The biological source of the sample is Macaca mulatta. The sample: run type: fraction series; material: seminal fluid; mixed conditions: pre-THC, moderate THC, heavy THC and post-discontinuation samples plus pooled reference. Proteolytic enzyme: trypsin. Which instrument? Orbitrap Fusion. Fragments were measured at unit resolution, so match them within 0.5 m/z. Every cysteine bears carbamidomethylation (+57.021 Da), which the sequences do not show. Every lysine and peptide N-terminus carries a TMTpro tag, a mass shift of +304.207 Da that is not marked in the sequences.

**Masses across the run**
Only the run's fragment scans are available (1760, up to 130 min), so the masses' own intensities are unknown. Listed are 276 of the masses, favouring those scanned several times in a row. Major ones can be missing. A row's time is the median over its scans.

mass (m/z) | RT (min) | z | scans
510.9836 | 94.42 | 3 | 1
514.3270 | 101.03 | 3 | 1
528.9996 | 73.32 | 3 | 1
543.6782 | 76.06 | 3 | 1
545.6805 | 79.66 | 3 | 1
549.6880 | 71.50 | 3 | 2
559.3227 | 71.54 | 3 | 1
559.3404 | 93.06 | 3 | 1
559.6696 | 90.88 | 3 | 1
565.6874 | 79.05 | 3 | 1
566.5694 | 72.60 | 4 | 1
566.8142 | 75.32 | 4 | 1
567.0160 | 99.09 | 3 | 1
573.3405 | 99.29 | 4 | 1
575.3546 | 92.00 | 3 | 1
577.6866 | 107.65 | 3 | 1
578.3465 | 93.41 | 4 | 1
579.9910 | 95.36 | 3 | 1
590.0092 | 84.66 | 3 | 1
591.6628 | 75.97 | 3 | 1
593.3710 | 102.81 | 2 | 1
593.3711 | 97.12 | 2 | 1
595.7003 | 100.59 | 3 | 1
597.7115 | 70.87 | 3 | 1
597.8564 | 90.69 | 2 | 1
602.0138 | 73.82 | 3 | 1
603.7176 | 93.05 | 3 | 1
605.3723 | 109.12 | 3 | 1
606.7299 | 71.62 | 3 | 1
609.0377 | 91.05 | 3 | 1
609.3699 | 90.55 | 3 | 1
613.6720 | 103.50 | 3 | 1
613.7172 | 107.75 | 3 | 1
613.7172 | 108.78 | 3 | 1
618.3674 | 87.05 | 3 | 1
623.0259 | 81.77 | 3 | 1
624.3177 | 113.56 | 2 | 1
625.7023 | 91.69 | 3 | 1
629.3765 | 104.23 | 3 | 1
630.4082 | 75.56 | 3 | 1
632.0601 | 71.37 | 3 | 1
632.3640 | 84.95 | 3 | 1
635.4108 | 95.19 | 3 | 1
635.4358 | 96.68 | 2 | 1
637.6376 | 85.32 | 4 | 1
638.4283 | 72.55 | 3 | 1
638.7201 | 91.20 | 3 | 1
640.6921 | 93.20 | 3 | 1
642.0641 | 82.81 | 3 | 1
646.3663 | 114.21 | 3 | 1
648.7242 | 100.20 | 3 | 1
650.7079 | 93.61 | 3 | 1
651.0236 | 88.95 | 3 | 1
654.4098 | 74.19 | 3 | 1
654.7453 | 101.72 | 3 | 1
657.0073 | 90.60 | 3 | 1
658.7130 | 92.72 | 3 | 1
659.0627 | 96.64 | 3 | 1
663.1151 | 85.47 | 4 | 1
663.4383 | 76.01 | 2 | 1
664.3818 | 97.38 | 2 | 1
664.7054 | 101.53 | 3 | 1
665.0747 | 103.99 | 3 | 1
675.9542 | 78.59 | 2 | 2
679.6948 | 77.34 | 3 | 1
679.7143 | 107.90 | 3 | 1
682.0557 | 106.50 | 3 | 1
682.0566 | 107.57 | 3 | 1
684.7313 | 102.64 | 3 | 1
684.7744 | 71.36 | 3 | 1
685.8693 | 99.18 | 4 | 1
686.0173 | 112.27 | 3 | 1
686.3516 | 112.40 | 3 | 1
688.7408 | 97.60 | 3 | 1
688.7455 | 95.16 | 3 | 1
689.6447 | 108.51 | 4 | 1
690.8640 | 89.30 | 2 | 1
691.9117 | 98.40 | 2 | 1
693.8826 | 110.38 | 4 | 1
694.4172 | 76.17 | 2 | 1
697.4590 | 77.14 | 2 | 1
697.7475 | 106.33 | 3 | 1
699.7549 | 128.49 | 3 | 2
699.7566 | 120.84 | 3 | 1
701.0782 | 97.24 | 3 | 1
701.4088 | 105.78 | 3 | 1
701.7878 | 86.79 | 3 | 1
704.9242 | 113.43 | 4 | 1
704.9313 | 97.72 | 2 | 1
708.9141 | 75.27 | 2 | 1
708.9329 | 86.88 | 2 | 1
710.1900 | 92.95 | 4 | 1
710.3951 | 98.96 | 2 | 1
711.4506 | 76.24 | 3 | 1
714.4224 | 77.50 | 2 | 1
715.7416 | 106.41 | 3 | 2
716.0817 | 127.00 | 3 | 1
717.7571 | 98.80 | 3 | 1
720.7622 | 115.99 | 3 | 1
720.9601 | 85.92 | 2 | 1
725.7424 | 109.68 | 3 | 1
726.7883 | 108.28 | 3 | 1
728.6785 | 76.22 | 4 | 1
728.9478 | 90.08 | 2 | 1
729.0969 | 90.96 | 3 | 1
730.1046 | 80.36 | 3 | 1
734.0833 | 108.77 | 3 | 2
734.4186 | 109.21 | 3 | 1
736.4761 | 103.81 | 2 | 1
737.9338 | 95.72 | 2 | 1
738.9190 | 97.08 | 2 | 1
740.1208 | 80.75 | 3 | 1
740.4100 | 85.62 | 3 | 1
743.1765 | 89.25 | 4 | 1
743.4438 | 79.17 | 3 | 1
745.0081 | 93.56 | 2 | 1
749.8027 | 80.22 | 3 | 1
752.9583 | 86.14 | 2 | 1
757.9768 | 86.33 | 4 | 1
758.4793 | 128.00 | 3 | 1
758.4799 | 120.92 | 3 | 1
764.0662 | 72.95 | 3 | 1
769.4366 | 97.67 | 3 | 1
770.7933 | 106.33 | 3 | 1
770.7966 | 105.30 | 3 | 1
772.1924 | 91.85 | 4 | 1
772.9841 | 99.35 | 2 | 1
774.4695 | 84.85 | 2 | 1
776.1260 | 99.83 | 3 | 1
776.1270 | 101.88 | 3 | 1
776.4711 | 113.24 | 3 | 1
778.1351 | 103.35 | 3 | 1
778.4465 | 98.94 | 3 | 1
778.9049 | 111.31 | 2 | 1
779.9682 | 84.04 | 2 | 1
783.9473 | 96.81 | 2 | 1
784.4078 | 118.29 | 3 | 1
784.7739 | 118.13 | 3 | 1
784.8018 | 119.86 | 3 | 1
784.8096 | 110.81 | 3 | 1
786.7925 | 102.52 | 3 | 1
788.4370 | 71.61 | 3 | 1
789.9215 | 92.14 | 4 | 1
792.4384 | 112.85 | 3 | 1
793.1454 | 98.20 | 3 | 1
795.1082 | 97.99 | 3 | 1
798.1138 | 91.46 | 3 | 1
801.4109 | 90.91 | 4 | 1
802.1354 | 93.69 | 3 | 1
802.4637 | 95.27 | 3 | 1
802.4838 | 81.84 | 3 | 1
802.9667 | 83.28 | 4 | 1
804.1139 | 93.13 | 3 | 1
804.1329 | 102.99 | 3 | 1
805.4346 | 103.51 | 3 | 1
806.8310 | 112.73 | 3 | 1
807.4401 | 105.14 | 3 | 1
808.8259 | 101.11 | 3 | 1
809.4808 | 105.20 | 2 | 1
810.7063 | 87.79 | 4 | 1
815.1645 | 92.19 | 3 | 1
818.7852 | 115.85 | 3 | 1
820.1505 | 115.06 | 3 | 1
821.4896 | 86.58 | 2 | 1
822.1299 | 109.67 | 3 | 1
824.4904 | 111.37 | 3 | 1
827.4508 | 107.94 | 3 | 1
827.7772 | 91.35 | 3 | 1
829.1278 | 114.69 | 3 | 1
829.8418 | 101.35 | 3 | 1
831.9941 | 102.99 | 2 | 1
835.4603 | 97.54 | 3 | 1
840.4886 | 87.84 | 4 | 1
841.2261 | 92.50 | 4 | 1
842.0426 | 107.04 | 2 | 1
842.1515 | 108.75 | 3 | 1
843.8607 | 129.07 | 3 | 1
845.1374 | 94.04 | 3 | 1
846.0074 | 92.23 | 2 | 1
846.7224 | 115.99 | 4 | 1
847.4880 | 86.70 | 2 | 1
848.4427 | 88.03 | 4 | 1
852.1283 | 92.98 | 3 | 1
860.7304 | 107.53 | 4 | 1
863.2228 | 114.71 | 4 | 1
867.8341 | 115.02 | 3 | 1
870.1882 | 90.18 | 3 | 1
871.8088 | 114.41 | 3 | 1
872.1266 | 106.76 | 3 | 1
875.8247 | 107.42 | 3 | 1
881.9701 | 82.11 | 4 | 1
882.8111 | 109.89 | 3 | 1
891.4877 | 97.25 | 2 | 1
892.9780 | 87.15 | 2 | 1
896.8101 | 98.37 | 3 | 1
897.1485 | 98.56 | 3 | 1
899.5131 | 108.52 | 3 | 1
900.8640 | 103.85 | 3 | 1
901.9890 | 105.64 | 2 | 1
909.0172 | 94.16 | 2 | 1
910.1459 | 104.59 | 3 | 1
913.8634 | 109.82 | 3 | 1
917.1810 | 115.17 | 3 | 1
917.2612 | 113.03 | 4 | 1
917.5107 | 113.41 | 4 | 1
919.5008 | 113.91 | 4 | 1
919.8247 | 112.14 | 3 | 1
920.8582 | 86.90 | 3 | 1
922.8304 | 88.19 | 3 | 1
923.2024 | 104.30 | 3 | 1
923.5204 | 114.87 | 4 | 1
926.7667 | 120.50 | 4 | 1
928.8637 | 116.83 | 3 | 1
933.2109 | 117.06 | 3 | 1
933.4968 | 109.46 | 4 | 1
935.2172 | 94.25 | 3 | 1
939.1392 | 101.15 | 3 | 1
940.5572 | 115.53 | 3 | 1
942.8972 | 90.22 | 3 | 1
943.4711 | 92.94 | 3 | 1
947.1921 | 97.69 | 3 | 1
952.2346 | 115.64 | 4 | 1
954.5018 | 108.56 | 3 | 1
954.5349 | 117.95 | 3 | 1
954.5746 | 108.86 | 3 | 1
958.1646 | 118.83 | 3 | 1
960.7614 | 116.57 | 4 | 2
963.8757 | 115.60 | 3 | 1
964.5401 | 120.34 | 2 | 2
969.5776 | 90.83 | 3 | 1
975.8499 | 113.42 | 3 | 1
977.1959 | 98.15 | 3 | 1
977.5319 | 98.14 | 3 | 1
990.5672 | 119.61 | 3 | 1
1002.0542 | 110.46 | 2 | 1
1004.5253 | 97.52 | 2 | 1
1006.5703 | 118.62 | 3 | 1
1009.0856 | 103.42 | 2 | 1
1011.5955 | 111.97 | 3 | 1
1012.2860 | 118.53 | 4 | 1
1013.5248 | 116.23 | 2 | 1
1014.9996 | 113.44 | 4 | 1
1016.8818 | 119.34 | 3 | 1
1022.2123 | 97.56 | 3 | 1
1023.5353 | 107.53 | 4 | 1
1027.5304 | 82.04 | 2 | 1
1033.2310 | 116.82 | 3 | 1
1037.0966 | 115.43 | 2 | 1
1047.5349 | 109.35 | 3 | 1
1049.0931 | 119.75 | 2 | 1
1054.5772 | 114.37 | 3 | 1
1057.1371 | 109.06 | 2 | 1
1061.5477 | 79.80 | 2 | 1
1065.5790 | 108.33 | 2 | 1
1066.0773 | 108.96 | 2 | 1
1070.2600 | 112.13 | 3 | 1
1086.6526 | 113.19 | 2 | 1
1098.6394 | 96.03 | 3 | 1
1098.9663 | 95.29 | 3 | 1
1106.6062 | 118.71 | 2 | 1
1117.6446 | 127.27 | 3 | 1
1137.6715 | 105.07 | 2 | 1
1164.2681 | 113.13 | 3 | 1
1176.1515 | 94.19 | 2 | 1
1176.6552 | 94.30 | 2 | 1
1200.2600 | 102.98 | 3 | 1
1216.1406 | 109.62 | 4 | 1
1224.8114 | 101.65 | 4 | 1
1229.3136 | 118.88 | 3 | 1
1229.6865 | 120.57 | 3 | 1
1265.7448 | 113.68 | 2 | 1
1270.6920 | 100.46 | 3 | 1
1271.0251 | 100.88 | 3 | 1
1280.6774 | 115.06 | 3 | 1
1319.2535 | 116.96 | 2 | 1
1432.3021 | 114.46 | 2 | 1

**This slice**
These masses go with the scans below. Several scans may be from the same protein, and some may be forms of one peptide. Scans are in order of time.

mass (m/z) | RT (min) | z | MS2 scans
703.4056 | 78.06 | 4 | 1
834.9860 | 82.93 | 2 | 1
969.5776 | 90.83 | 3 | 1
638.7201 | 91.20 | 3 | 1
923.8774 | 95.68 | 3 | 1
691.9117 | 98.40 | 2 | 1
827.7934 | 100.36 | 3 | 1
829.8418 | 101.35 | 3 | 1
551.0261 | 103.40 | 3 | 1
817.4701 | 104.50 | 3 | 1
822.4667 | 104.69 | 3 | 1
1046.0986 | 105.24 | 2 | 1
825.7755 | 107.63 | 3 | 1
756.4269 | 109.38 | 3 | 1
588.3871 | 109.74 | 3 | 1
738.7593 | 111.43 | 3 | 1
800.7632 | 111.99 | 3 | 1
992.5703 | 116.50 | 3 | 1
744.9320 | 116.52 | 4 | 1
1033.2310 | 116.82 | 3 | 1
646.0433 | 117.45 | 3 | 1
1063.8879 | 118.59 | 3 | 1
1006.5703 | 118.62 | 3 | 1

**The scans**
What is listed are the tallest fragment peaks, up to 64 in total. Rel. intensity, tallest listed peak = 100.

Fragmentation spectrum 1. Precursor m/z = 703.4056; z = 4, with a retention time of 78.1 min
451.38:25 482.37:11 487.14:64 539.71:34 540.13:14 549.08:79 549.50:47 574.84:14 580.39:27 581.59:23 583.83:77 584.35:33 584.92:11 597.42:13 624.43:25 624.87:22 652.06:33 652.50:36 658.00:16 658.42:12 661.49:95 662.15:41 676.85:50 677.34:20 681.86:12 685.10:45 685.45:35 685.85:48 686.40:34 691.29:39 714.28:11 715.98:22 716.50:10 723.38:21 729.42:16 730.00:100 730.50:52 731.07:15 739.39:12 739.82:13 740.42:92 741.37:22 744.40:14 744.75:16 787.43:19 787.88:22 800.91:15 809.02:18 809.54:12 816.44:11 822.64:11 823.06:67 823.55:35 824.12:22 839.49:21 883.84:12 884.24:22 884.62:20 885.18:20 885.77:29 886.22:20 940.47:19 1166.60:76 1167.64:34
Assignment: KLIMVQHWPETVCEK - 99%
Fragment ions: y1 (451.38), y2 (580.39), y3 (740.42), y4 (839.49), y5 (940.47), y7 (1166.60), y7^2 (583.83), y8^2 (676.85), y10^2 (809.54), y10^3 (540.13), b3^2 (482.37), b5^2 (597.42), b6^2 (661.49), b7^2 (730.00), b7^3 (487.14), b8^2 (823.06), b8^3 (549.08), b12^3 (691.29), y3-17 (723.38), a2 (822.64), y3+i (741.37), y7+i (1167.64)

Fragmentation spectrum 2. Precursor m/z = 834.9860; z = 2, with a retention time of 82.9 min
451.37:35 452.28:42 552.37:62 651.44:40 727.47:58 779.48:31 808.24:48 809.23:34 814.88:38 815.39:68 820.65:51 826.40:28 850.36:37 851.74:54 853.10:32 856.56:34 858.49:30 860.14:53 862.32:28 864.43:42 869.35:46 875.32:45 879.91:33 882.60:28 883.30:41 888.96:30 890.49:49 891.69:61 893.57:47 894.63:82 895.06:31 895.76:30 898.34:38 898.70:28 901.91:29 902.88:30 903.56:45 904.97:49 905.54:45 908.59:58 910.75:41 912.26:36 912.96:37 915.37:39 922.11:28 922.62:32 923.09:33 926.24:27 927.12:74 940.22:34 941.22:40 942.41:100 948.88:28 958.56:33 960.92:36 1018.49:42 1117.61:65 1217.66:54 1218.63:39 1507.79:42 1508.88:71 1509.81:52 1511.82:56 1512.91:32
Assignment: FFQYQVTK - 99%
Fragment ions: y1 (451.37), y2 (552.37), y3 (651.44), y4 (779.48), y5 (942.41), y7 (1217.66), b1 (452.28), b3 (727.47), b4 (890.49), b5 (1018.49), b6 (1117.61)

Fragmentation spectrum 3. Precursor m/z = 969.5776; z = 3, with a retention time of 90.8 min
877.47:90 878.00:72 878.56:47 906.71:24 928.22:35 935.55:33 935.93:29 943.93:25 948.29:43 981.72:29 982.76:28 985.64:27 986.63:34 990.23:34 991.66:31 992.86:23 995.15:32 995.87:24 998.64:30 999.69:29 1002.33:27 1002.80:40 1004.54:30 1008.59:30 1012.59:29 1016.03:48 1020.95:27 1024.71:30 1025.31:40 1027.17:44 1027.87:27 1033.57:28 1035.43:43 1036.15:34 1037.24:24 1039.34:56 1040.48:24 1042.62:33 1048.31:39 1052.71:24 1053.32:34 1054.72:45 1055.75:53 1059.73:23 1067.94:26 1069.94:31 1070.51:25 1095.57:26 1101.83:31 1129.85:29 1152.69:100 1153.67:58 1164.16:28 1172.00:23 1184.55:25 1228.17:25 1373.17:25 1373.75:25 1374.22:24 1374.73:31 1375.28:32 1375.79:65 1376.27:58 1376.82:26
Assignment: FQSLNAEINKPGASYILK as its M+1 isotope - 90% / FQSLN[Deamidated]AEINKPGASYILK - 5%
Deamidation and a 13C precursor both add about 1 Da.
Fragment ions, assuming the first: y6 (998.64), y7 (1055.75), y8 (1152.69), y11^2 (906.71), b10^2 (877.47), b13^2 (990.23), b14^2 (1033.57), b16^2 (1172.00), b17^2 or y17^2 (1228.17), y8+i (1153.67)

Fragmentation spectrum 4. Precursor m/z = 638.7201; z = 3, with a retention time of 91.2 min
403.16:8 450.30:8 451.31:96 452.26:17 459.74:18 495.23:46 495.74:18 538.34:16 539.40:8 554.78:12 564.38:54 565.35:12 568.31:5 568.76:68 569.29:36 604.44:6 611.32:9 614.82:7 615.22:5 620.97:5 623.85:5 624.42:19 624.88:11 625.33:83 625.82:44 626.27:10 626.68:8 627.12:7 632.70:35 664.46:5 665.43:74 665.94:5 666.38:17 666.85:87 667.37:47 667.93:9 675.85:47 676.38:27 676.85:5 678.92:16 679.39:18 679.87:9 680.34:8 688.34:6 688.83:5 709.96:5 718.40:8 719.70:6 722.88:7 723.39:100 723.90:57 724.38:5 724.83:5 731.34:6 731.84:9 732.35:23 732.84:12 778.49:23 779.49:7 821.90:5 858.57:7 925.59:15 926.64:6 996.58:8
Assignment: EFSHIAFLTIK - 98%
Fragment ions: y1 (451.31), y2 (564.38), y3 (665.43), y4 (778.49), y5 (925.59), y6 (996.58), y8^2 (623.85), y9^2 (667.37), b4^2 (403.16), b5^2 (459.74), b6^2 (495.23), b7^2 (568.76), b8^2 (625.33), b9^2 (675.85), parent-18^3 (632.70), y1+i (452.26), y2+i (565.35), y4+i (779.49), y5+i (926.64)

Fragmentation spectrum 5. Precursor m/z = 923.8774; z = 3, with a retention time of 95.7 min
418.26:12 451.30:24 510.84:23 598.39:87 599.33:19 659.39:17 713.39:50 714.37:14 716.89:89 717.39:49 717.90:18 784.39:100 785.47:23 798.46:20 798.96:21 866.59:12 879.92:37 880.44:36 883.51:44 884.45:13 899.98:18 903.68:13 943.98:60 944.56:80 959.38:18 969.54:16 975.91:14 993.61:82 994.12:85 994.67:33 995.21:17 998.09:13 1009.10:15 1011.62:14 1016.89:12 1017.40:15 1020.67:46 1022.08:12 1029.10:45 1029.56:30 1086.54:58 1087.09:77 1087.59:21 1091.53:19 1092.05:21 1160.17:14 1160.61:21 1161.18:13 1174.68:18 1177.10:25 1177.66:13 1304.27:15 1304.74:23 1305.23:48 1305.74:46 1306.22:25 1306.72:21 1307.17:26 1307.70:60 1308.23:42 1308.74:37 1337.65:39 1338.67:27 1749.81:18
Assignment: LGIKPSIN[Deamidated]YYQVADFK - 98%
Fragment ions: y1 (451.30), y2 (598.39), y3 (713.39), y4 (784.39), y5 (883.51), y6 (1011.62), y7 (1174.68), y8 (1337.65), y12 (1749.81), y13^2 (1092.05), y15^2 (1177.10), b1 (418.26), b4 (1020.67), b4^2 (510.84), b7^2 (659.39), b8^2 (716.89), b9^2 (798.96), b10^2 (879.92), b11^2 (943.98), b12^2 (993.61), b13^2 (1029.10), b14^2 (1087.09), b15^2 (1160.61), y2+i (599.33), y3+i (714.37), y4+i (785.47), y5+i (884.45), y8+i (1338.67)

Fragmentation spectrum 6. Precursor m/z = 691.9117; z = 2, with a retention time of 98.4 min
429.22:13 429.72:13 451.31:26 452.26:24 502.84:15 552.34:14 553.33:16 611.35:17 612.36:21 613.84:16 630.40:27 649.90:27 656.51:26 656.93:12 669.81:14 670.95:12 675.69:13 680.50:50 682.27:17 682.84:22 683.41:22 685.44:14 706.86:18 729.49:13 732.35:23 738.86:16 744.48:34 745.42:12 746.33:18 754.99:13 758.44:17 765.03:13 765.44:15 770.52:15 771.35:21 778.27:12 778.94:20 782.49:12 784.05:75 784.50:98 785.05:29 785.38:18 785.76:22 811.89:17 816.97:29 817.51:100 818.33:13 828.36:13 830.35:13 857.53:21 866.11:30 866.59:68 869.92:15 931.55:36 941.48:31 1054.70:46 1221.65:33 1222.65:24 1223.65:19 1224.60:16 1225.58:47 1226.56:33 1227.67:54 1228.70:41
Assignment: FTFGALLPGR - 90%
Fragment ions: y8 (830.35), y9 (931.55), b2 (553.33), b5 (828.36), b6 (941.48), b7 (1054.70), b3-18 (682.27), a4 (729.49), parent-18^2 (682.84)

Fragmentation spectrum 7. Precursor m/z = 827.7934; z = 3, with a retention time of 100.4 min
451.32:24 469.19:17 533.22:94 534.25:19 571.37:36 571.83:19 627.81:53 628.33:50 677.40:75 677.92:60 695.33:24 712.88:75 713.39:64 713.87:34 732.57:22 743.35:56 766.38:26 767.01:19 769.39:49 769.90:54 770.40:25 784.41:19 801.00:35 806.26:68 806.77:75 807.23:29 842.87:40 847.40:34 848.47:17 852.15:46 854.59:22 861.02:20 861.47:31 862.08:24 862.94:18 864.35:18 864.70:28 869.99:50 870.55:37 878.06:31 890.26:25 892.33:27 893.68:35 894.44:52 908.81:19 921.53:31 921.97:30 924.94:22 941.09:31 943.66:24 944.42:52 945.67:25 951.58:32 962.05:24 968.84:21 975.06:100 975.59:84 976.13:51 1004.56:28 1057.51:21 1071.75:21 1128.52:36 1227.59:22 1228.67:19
Assignment: DFQPVLHLVALNSPLPGGM[Oxidation]R - 90%
Fragment ions: y5 (533.22), y7 (743.35), y9 (944.42), y10 (1057.51), y11 (1128.52), y12 (1227.59), y17^2 (894.44), b3 (695.33), b6 (1004.56), b7^2 (571.37), b8^2 (627.81), b10^2 (712.88), b11^2 (769.90), b13^2 (869.99), b15^2 (975.06), b13-18^2 (861.02), b18-18^2 (1071.75), b9^2 or b3-18 (677.40), y5+i (534.25), y12+i (1228.67)

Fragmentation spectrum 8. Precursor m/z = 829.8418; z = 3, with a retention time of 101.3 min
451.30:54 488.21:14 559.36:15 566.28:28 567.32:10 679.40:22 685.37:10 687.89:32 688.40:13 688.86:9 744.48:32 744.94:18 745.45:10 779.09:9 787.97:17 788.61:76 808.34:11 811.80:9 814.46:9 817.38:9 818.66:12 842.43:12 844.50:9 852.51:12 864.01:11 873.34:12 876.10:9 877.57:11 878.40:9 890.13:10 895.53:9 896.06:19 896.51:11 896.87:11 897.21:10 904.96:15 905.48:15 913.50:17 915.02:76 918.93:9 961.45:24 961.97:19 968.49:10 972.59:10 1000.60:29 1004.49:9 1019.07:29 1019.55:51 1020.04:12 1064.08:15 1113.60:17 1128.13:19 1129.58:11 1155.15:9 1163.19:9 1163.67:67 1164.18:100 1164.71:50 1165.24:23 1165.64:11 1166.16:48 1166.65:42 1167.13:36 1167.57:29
Assignment: GPLLKQELSSFIDK - 99%
Fragment ions: y1 (451.30), y2 (566.28), y3 (679.40), y5 (913.50), y6 (1000.60), y7 (1113.60), y13^2 (1064.08), b4 (685.37), b5^2 (559.36), b7^2 (687.89), b8^2 (744.48), b9^2 (787.97), b11^2 (904.96), b13^2 (1019.55), y5-18 (895.53), b9-18^2 (779.09), y2+i (567.32)

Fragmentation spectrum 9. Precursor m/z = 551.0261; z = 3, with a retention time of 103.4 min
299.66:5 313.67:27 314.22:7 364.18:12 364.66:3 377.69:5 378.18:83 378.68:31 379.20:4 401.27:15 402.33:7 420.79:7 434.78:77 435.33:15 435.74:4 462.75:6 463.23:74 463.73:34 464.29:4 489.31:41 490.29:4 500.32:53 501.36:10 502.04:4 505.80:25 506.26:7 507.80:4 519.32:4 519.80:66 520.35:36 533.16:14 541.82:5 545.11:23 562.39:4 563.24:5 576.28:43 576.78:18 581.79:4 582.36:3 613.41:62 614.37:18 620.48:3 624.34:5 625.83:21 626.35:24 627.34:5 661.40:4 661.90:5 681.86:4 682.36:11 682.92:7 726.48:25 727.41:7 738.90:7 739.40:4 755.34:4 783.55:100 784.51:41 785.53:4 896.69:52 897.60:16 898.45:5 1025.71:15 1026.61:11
Assignment: LAHELGLLVILR - 99%
Fragment ions: y3 (401.27), y4 (500.32), y5 (613.41), y6 (726.48), y6^2 (364.18), y7 (783.55), y8 (896.69), y9 (1025.71), y10^2 (581.79), b2 (489.31), b3 (626.35), b3^2 (313.67), b4 (755.34), b4^2 (378.18), b5^2 (434.78), b6^2 (463.23), b7^2 (519.80), b8^2 (576.28), b9^2 (625.83), b10^2 (682.36), b11^2 (738.90), parent-18^3 (545.11), b2+i (490.29), y4+i (501.36), y5+i (614.37), b3+i (627.34), y7+i (784.51), y8+i (897.60), y9+i (1026.61)

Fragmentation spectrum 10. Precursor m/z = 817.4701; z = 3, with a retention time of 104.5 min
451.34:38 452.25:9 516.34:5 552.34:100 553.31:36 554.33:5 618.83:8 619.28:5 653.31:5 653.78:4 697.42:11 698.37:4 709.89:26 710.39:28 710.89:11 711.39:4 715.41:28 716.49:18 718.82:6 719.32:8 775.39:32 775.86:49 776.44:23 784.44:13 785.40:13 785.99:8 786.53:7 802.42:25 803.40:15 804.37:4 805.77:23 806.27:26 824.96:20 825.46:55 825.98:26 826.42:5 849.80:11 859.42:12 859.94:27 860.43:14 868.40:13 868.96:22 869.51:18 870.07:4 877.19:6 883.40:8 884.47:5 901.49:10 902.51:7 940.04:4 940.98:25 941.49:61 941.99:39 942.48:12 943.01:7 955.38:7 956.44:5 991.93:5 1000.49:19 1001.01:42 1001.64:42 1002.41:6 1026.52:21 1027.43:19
Assignment: STNYGQAPLSLLVSYTK - 90%
Fragment ions: y1 (451.34), y2 (552.34), y3 (715.41), y4 (802.42), y5 (901.49), b6 (955.38), b7 (1026.52), b9^2 (618.83), b11^2 (718.82), b12^2 (775.86), b13^2 (825.46), b14^2 (868.96), b16^2 (1001.01), y3-18 (697.42), y4-18 (784.44), y4-17 (785.40), b10-18^2 (653.31), b11-18^2 (709.89), b14-18^2 (859.42), b15-18^2 (940.98), y1+i (452.25), y2+i (553.31), y4+i (803.40)

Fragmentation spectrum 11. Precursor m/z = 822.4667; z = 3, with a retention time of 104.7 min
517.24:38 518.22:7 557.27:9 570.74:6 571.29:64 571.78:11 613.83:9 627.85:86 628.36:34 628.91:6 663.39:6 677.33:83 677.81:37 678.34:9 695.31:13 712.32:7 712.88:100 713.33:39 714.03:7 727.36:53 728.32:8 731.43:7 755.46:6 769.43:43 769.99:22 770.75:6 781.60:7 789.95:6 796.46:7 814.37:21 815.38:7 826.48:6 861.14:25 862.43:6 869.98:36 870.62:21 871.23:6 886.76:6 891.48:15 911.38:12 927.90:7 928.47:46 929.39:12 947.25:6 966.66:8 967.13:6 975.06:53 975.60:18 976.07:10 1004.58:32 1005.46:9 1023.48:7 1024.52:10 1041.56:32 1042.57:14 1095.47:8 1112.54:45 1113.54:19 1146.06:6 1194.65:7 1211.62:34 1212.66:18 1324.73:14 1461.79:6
Against scan 7, the neutral mass is about 15.98 Da lighter. Recurring here: that scan's b3, b6, b7^2, b8^2, b10^2, b11^2, b13^2 and b15^2. Moved by the same mass: that scan's y5 to 517.24, y7 to 727.36, y9 to 928.47, y10 to 1041.56, y11 to 1112.54.
Assignment: DFQPVLHLVALNSPLPGGMR - 99%
Fragment ions: y5 (517.24), y7 (727.36), y8 (814.37), y9 (928.47), y10 (1041.56), y11 (1112.54), y11^2 (557.27), y12 (1211.62), y13 (1324.73), y14 (1461.79), y14^2 (731.43), b3 (695.31), b5 (891.48), b6 (1004.58), b7^2 (571.29), b8^2 (627.85), b10^2 (712.88), b11^2 (769.43), b12^2 (826.48), b13^2 (869.98), b15^2 (975.06), b19^2 (1146.06), y8-18 (796.46), y9-17 (911.38), y10-17 (1024.52), y12-17 (1194.65), b13-18^2 (861.14), b9^2 or b3-18 (677.33), y5+i (518.22), y7+i (728.32), y8+i (815.38), y9+i (929.39), b6+i (1005.46), y10+i (1042.57), y11+i (1113.54), y12+i (1212.66)

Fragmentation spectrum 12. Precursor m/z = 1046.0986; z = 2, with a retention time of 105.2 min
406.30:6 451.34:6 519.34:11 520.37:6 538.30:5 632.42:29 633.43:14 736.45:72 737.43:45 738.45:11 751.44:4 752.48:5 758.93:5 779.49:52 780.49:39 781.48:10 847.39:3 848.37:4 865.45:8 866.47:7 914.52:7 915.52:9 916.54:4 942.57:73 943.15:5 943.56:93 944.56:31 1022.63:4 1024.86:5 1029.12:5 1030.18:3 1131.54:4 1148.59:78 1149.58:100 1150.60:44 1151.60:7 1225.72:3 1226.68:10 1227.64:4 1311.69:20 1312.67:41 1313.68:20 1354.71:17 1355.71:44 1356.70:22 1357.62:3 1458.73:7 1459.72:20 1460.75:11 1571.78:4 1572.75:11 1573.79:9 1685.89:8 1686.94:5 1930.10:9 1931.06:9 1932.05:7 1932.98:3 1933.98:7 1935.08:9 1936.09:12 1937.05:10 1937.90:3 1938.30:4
Assignment: TILFYPWEPTSK as its M+1 isotope - 99%
Fragment ions: y1 (451.34), y2 (538.30), y4 (736.45), y5 (865.45), y7 (1148.59), y8 (1311.69), y9 (1458.73), y10 (1571.78), b1 (406.30), b2 (519.34), b3 (632.42), b4 (779.49), b5 (942.57), b7 (1225.72), b8 (1354.71), y5-18 (847.39), y5-17 (848.37), y7-17 (1131.54), a4 (751.44), a5 (914.52), b3+i (633.43), y4+i (737.43)

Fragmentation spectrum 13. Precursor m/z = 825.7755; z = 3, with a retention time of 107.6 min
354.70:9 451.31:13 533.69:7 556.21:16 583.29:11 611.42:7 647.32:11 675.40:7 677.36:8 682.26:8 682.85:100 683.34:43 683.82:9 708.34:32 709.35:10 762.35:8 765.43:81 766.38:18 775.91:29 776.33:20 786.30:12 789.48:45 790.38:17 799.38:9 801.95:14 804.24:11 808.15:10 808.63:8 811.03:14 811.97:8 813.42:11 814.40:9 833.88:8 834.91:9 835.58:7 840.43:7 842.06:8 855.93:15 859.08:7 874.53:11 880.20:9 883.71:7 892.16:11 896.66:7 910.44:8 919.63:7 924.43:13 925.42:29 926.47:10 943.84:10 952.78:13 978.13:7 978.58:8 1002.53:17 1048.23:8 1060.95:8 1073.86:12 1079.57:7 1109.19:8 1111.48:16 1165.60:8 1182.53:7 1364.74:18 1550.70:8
Assignment: GLTVIDVYQAWCGPCK - 99%
Fragment ions: y1 (451.31), y2 (611.42), y3 (708.34), y3^2 (354.70), y4 (765.43), y5 (925.42), y6 (1111.48), y6^2 (556.21), y7 (1182.53), b4 (675.40), b7 (1002.53), b8 (1165.60), b8^2 (583.29), b10 (1364.74), b10^2 (682.85), b11 (1550.70), b11^2 (775.91), b12^2 (855.93), y11-18^2 (835.58), y3+i (709.35), y4+i (766.38), y5+i (926.47)

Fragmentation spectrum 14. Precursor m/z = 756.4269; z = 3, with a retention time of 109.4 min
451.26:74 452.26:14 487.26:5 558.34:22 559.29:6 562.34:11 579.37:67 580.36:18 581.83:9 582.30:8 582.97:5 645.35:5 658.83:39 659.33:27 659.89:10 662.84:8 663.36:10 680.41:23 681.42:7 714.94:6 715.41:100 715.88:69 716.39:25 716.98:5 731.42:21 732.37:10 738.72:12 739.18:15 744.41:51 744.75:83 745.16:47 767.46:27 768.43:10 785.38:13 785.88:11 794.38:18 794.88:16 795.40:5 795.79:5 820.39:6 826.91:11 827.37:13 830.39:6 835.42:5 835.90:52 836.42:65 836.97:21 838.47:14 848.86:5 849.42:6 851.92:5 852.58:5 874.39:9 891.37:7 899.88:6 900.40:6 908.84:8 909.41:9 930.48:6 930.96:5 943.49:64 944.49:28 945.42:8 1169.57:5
Assignment: TYNFLPEFLASTQK - 99%
Fragment ions: y1 (451.26), y2 (579.37), y3 (680.41), y4 (767.46), y5 (838.47), y9^2 (662.84), b4 (830.39), b5 (943.49), b7 (1169.57), b8^2 (658.83), b9^2 (715.41), b11^2 (794.38), b13^2 (909.41), y2-17 (562.34), y5-18 (820.39), b11-18^2 (785.38), b12-18^2 (835.90), y1+i (452.26), y2+i (580.36), y3+i (681.42), y4+i (768.43), b5+i (944.49)

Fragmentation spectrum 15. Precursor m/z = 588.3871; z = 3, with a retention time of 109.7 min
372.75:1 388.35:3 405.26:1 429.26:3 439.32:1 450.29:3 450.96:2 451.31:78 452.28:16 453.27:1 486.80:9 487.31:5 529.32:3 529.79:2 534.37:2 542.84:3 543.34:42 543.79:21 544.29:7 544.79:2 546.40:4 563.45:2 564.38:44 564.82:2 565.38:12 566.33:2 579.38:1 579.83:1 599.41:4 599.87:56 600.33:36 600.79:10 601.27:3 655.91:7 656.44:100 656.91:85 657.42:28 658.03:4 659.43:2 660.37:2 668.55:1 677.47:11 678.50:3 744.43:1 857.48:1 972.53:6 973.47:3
Assignment: TQPILDILLK as its M+1 isotope - 90%
Fragment ions: y1 (451.31), y2 (564.38), y3 (677.47), b5^2 (429.26), b6 (972.53), b6^2 (486.80), b7^2 (543.34), b8^2 (599.87), b9^2 (656.44), y2-18 (546.40), y3-18 (659.43), y1+i (452.28), y3+i (678.50), b6+i (973.47)

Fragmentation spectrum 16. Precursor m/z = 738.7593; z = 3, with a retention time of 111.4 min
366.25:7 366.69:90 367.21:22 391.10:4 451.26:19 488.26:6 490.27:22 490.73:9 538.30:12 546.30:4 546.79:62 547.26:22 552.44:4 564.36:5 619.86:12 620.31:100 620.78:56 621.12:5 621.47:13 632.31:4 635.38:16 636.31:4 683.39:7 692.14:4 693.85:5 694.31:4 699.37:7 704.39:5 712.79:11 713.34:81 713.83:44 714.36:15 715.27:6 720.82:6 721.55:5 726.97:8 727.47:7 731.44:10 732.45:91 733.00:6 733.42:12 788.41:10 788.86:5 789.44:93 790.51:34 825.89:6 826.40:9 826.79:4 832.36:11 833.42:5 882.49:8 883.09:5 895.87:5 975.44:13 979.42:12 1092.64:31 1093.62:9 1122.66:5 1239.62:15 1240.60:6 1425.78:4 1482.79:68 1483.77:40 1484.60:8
Assignment: TPETVFIFWGPPSK - 99%
Fragment ions: y1 (451.26), y2 (538.30), y3 (635.38), y4 (732.45), y4^2 (366.69), y5 (789.44), y6 (975.44), y6^2 (488.26), y7 (1122.66), y9^2 (692.14), b3 (632.31), b5 (832.36), b6 (979.42), b6^2 (490.27), b7 (1092.64), b7^2 (546.79), b8 (1239.62), b8^2 (620.31), b9 (1425.78), b9^2 (713.34), b10 (1482.79), b13^2 (882.49), b9-18^2 (704.39), y3+i (636.31), b5+i (833.42), b7+i (1093.62), b8+i (1240.60), b10+i (1483.77)

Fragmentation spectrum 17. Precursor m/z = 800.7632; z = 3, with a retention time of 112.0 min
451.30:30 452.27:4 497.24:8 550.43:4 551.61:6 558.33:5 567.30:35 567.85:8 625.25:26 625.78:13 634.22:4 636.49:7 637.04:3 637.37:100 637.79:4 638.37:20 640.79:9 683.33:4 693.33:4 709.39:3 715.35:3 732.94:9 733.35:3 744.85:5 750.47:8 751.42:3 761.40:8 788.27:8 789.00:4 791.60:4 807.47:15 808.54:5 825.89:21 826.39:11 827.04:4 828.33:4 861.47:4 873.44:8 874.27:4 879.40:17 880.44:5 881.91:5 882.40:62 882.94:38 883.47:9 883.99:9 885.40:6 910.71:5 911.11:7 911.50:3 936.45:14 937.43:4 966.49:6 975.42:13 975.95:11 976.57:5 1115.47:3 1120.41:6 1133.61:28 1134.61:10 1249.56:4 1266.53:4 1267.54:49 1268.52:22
Assignment: SWDWGPSFPTQGIWK - 99%
Fragment ions: y1 (451.30), y2 (637.37), y3 (750.47), y4 (807.47), y7 (1133.61), y7^2 (567.30), y8^2 (640.79), y10^2 (732.94), y11^2 (761.40), b3 (693.33), b4 (879.40), b5 (936.45), b7 (1120.41), b8 (1267.54), b12^2 (825.89), b13^2 (882.40), b14^2 (975.42), b4-18 (861.47), b8-18 (1249.56), b8-18^2 (625.25), b13-18^2 (873.44), b14-18^2 (966.49), y1+i (452.27), y3+i (751.42), y4+i (808.54), b4+i (880.44), b5+i (937.43), y7+i (1134.61), b8+i (1268.52)

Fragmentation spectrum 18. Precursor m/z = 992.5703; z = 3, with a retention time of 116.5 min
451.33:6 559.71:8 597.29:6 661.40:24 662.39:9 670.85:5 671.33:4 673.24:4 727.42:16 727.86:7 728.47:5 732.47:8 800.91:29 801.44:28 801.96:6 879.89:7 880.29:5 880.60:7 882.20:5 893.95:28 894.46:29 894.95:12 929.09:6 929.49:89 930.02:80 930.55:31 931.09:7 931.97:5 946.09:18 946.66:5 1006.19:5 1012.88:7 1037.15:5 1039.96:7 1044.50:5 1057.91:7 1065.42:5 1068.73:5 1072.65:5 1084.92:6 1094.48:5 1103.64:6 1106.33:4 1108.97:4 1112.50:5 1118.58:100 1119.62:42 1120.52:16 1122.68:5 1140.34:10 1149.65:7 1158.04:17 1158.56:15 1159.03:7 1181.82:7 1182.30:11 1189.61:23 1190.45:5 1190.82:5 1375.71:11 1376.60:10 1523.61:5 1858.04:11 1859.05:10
Assignment: KEDLVFIFWAPECAPLK - 99%
Fragment ions: y1 (451.33), y3 (661.40), y4 (732.47), y7 (1118.58), y7^2 (559.71), y8 (1189.61), y9 (1375.71), b5^2 (597.29), b6^2 (670.85), b7^2 (727.42), b8^2 (800.91), b9^2 (894.46), b10 (1858.04), b10^2 (929.49), b13^2 (1122.68), b14^2 (1158.04), y3+i (662.39), y7+i (1119.62), y8+i (1190.45), y9+i (1376.60), b10+i (1859.05)

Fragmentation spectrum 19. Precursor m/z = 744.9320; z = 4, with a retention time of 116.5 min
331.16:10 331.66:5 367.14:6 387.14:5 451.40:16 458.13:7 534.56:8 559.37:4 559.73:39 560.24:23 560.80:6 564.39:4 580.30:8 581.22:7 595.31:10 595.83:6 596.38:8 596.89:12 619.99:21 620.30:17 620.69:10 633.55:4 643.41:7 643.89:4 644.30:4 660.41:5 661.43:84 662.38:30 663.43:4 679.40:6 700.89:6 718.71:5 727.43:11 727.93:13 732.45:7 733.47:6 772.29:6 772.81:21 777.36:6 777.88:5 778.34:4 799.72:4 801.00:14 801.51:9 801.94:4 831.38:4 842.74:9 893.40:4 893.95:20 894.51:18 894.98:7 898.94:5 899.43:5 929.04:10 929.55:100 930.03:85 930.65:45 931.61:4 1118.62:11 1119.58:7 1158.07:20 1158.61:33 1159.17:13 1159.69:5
Assignment: KEDLVFIFWAPECAPLK as its M+1 isotope - 99%
Fragment ions: y1 (451.40), y2 (564.39), y3 (661.43), y3^2 (331.16), y4 (732.45), y7 (1118.62), y7^2 (559.73), y8^2 (595.31), b7^2 (727.93), b8^2 (801.00), b9^2 (893.95), b10^2 (929.55), b14^2 (1158.61), y3-18 (643.41), y3+i (662.38), y7+i (1119.58)

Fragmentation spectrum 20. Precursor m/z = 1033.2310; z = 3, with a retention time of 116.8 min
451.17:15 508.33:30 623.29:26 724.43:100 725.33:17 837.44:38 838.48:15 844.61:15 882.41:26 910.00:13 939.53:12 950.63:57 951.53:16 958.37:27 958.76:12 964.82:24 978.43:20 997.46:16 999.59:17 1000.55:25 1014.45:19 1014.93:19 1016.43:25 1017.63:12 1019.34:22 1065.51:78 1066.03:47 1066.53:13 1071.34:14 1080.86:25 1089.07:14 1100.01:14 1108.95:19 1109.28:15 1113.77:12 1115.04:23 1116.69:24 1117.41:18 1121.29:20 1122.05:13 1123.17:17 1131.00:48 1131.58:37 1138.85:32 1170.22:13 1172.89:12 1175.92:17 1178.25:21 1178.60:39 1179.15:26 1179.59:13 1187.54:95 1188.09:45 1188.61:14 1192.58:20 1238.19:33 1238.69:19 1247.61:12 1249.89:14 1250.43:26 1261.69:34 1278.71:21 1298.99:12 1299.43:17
Assignment: VTFFGGSSSSPVNTFQTVLITDGK - 90%
Fragment ions: y2 (508.33), y3 (623.29), y4 (724.43), y5 (837.44), y6 (950.63), y9 (1278.71), b7 (1000.55), b10 (1261.69), b19^2 (1131.00), b20^2 (1187.54), b21^2 (1238.19), b18-18^2 (1065.51), b20-18^2 (1178.60), y4+i (725.33), y6+i (951.53)

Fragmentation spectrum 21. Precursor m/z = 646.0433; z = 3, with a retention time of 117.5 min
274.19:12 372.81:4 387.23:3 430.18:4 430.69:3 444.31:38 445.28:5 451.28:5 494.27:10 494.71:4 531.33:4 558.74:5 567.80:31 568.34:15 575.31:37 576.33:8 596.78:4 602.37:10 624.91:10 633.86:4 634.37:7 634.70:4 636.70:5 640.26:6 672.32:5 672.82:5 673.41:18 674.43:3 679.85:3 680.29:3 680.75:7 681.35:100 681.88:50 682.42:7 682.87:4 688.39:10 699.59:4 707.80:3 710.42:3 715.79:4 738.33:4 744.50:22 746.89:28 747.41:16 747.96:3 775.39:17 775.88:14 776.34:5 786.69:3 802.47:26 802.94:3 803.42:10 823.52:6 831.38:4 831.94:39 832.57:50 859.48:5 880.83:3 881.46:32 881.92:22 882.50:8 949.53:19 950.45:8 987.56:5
Assignment: LLAAADQFNIMGIVR - 99%
Fragment ions: y2 (274.19), y3 (387.23), y4 (444.31), y5 (575.31), y6 (688.39), y7 (802.47), y8 (949.53), y10^2 (596.78), b2 (531.33), b3 (602.37), b4 (673.41), b5 (744.50), b6 (859.48), b7 (987.56), b7^2 (494.27), b8^2 (567.80), b9^2 (624.91), b10^2 (681.35), b11^2 (746.89), b12^2 (775.39), b13^2 (831.94), b14^2 (881.46), y4+i (445.28), y5+i (576.33), b4+i (674.43), y8+i (950.45)

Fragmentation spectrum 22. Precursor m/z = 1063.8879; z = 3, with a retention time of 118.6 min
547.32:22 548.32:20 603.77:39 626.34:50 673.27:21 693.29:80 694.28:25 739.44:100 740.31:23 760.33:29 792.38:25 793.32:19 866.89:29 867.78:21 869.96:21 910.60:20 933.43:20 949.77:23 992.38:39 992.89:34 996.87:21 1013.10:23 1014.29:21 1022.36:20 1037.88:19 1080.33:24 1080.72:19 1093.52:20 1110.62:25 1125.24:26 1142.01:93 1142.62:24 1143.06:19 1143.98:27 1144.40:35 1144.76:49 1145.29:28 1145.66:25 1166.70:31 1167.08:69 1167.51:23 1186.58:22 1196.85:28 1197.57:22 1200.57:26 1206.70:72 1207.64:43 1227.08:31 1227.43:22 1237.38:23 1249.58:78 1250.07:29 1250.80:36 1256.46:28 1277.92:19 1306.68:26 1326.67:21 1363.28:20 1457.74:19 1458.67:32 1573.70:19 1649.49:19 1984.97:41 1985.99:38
Assignment: ALHIPEQLPQWDMCNFLVNLQYR - 90%
Fragment ions: y5 (693.29), y6 (792.38), y9 (1166.70), y10 (1326.67), y11 (1457.74), y15^2 (992.38), b3 (626.34), b4 (739.44), b7 (1093.52), b7^2 (547.32), b8 (1206.70), b8^2 (603.77), b12^2 (866.89), b18^2 (1249.58), y5+i (694.28), b4+i (740.31), b8+i (1207.64)

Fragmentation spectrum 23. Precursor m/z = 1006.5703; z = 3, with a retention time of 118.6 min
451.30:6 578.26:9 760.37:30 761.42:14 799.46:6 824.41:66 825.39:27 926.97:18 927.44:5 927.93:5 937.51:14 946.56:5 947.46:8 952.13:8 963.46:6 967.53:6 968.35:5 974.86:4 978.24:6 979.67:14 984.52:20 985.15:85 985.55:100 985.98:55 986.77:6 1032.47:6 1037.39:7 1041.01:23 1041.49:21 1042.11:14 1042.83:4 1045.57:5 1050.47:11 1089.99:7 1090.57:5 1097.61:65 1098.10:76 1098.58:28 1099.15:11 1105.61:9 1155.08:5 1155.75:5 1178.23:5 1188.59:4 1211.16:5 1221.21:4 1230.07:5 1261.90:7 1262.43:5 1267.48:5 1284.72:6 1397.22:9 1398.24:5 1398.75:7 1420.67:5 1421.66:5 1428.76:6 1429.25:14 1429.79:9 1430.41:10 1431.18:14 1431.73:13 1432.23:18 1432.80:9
Assignment: SWPFNLEEIKDLLPEM[Oxidation]K - 99%
Fragment ions: y1 (451.30), y4 (824.41), y5 (937.51), y6 (1050.47), y8^2 (799.46), y11^2 (985.55), b2 (578.26), b9 (1420.67), b10^2 (926.97), b11^2 (984.52), b12^2 (1041.01), b13^2 (1098.10), y4+i (825.39), b9+i (1421.66)

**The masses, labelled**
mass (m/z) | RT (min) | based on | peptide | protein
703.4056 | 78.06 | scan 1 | KLIMVQHWPETVCEK | RNASET2
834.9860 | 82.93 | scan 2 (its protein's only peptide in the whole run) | FFQYQVTK | PPEF1 (rests on one peptide)
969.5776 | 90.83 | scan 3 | FQSLNAEINKPGASYILK as its M+1 isotope | SERPINB1
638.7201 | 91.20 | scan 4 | EFSHIAFLTIK | CTSA
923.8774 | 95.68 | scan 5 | LGIKPSIN[Deamidated]YYQVADFK | RNASET2
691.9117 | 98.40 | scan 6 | FTFGALLPGR | SNED1
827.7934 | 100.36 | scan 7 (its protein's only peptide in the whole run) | DFQPVLHLVALNSPLPGGM[Oxidation]R | COL18A1 (rests on one peptide)
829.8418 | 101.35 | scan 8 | GPLLKQELSSFIDK | Vitamin D-binding protein (F6WR51)
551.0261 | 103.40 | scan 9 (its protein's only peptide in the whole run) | LAHELGLLVILR | GLB1 (rests on one peptide)
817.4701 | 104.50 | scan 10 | STNYGQAPLSLLVSYTK | Vitamin D-binding protein (F6WR51)
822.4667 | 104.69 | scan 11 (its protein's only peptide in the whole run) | DFQPVLHLVALNSPLPGGMR | COL18A1 (rests on one peptide)
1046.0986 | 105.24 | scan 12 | TILFYPWEPTSK as its M+1 isotope | MANBA
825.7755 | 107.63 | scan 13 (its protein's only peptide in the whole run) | GLTVIDVYQAWCGPCK | NME8 (rests on one peptide)
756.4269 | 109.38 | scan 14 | TYNFLPEFLASTQK | SERPINB1
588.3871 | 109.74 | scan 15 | TQPILDILLK as its M+1 isotope | CAB39
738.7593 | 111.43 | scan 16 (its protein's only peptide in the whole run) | TPETVFIFWGPPSK | ST6GALNAC6 (rests on one peptide)
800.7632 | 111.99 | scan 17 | SWDWGPSFPTQGIWK | MANBA
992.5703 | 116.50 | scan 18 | KEDLVFIFWAPECAPLK | CFL1
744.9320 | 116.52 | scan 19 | KEDLVFIFWAPECAPLK as its M+1 isotope | CFL1
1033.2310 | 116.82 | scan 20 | VTFFGGSSSSPVNTFQTVLITDGK | SNED1
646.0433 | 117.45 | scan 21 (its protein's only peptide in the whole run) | LLAAADQFNIMGIVR | KLHL10 (rests on one peptide)
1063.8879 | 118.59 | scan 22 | ALHIPEQLPQWDMCNFLVNLQYR | CTSA
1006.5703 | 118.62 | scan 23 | SWPFNLEEIKDLLPEM[Oxidation]K | RNASET2

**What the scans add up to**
- Scans 1, 5 and 23: 3 peptides of Ribonuclease T2 (RNASET2, F7ASF6). These scans cover residues 36-50, 78-94 and 154-169 of its 256 residues.
- Scans 3 and 14: 2 peptides of Serpin family B member 1 (SERPINB1, A0A5F8AVB2). These scans cover residues 82-99 and 109-122 of its 391 residues.
- Scans 4 and 22: 2 peptides of Carboxypeptidase (CTSA, F7G1E1). These scans cover residues 363-385 and 457-467 of its 494 residues.
- Scans 6 and 20: 2 peptides of Sushi, nidogen and EGF-like domain-containing protein 1 (SNED1, A0A1D5RH83). These scans cover residues 157-180 and 1062-1071 of its 1432 residues.
- Scans 8 and 10: 2 peptides of Vitamin D-binding protein (GC, F6WR51). These scans cover residues 180-196 and 405-418 of its 509 residues.
- Scans 12 and 17: 2 peptides of Beta-mannosidase (MANBA, A0A1D5QDB9). These scans cover residues 189-203 and 852-863 of its 919 residues.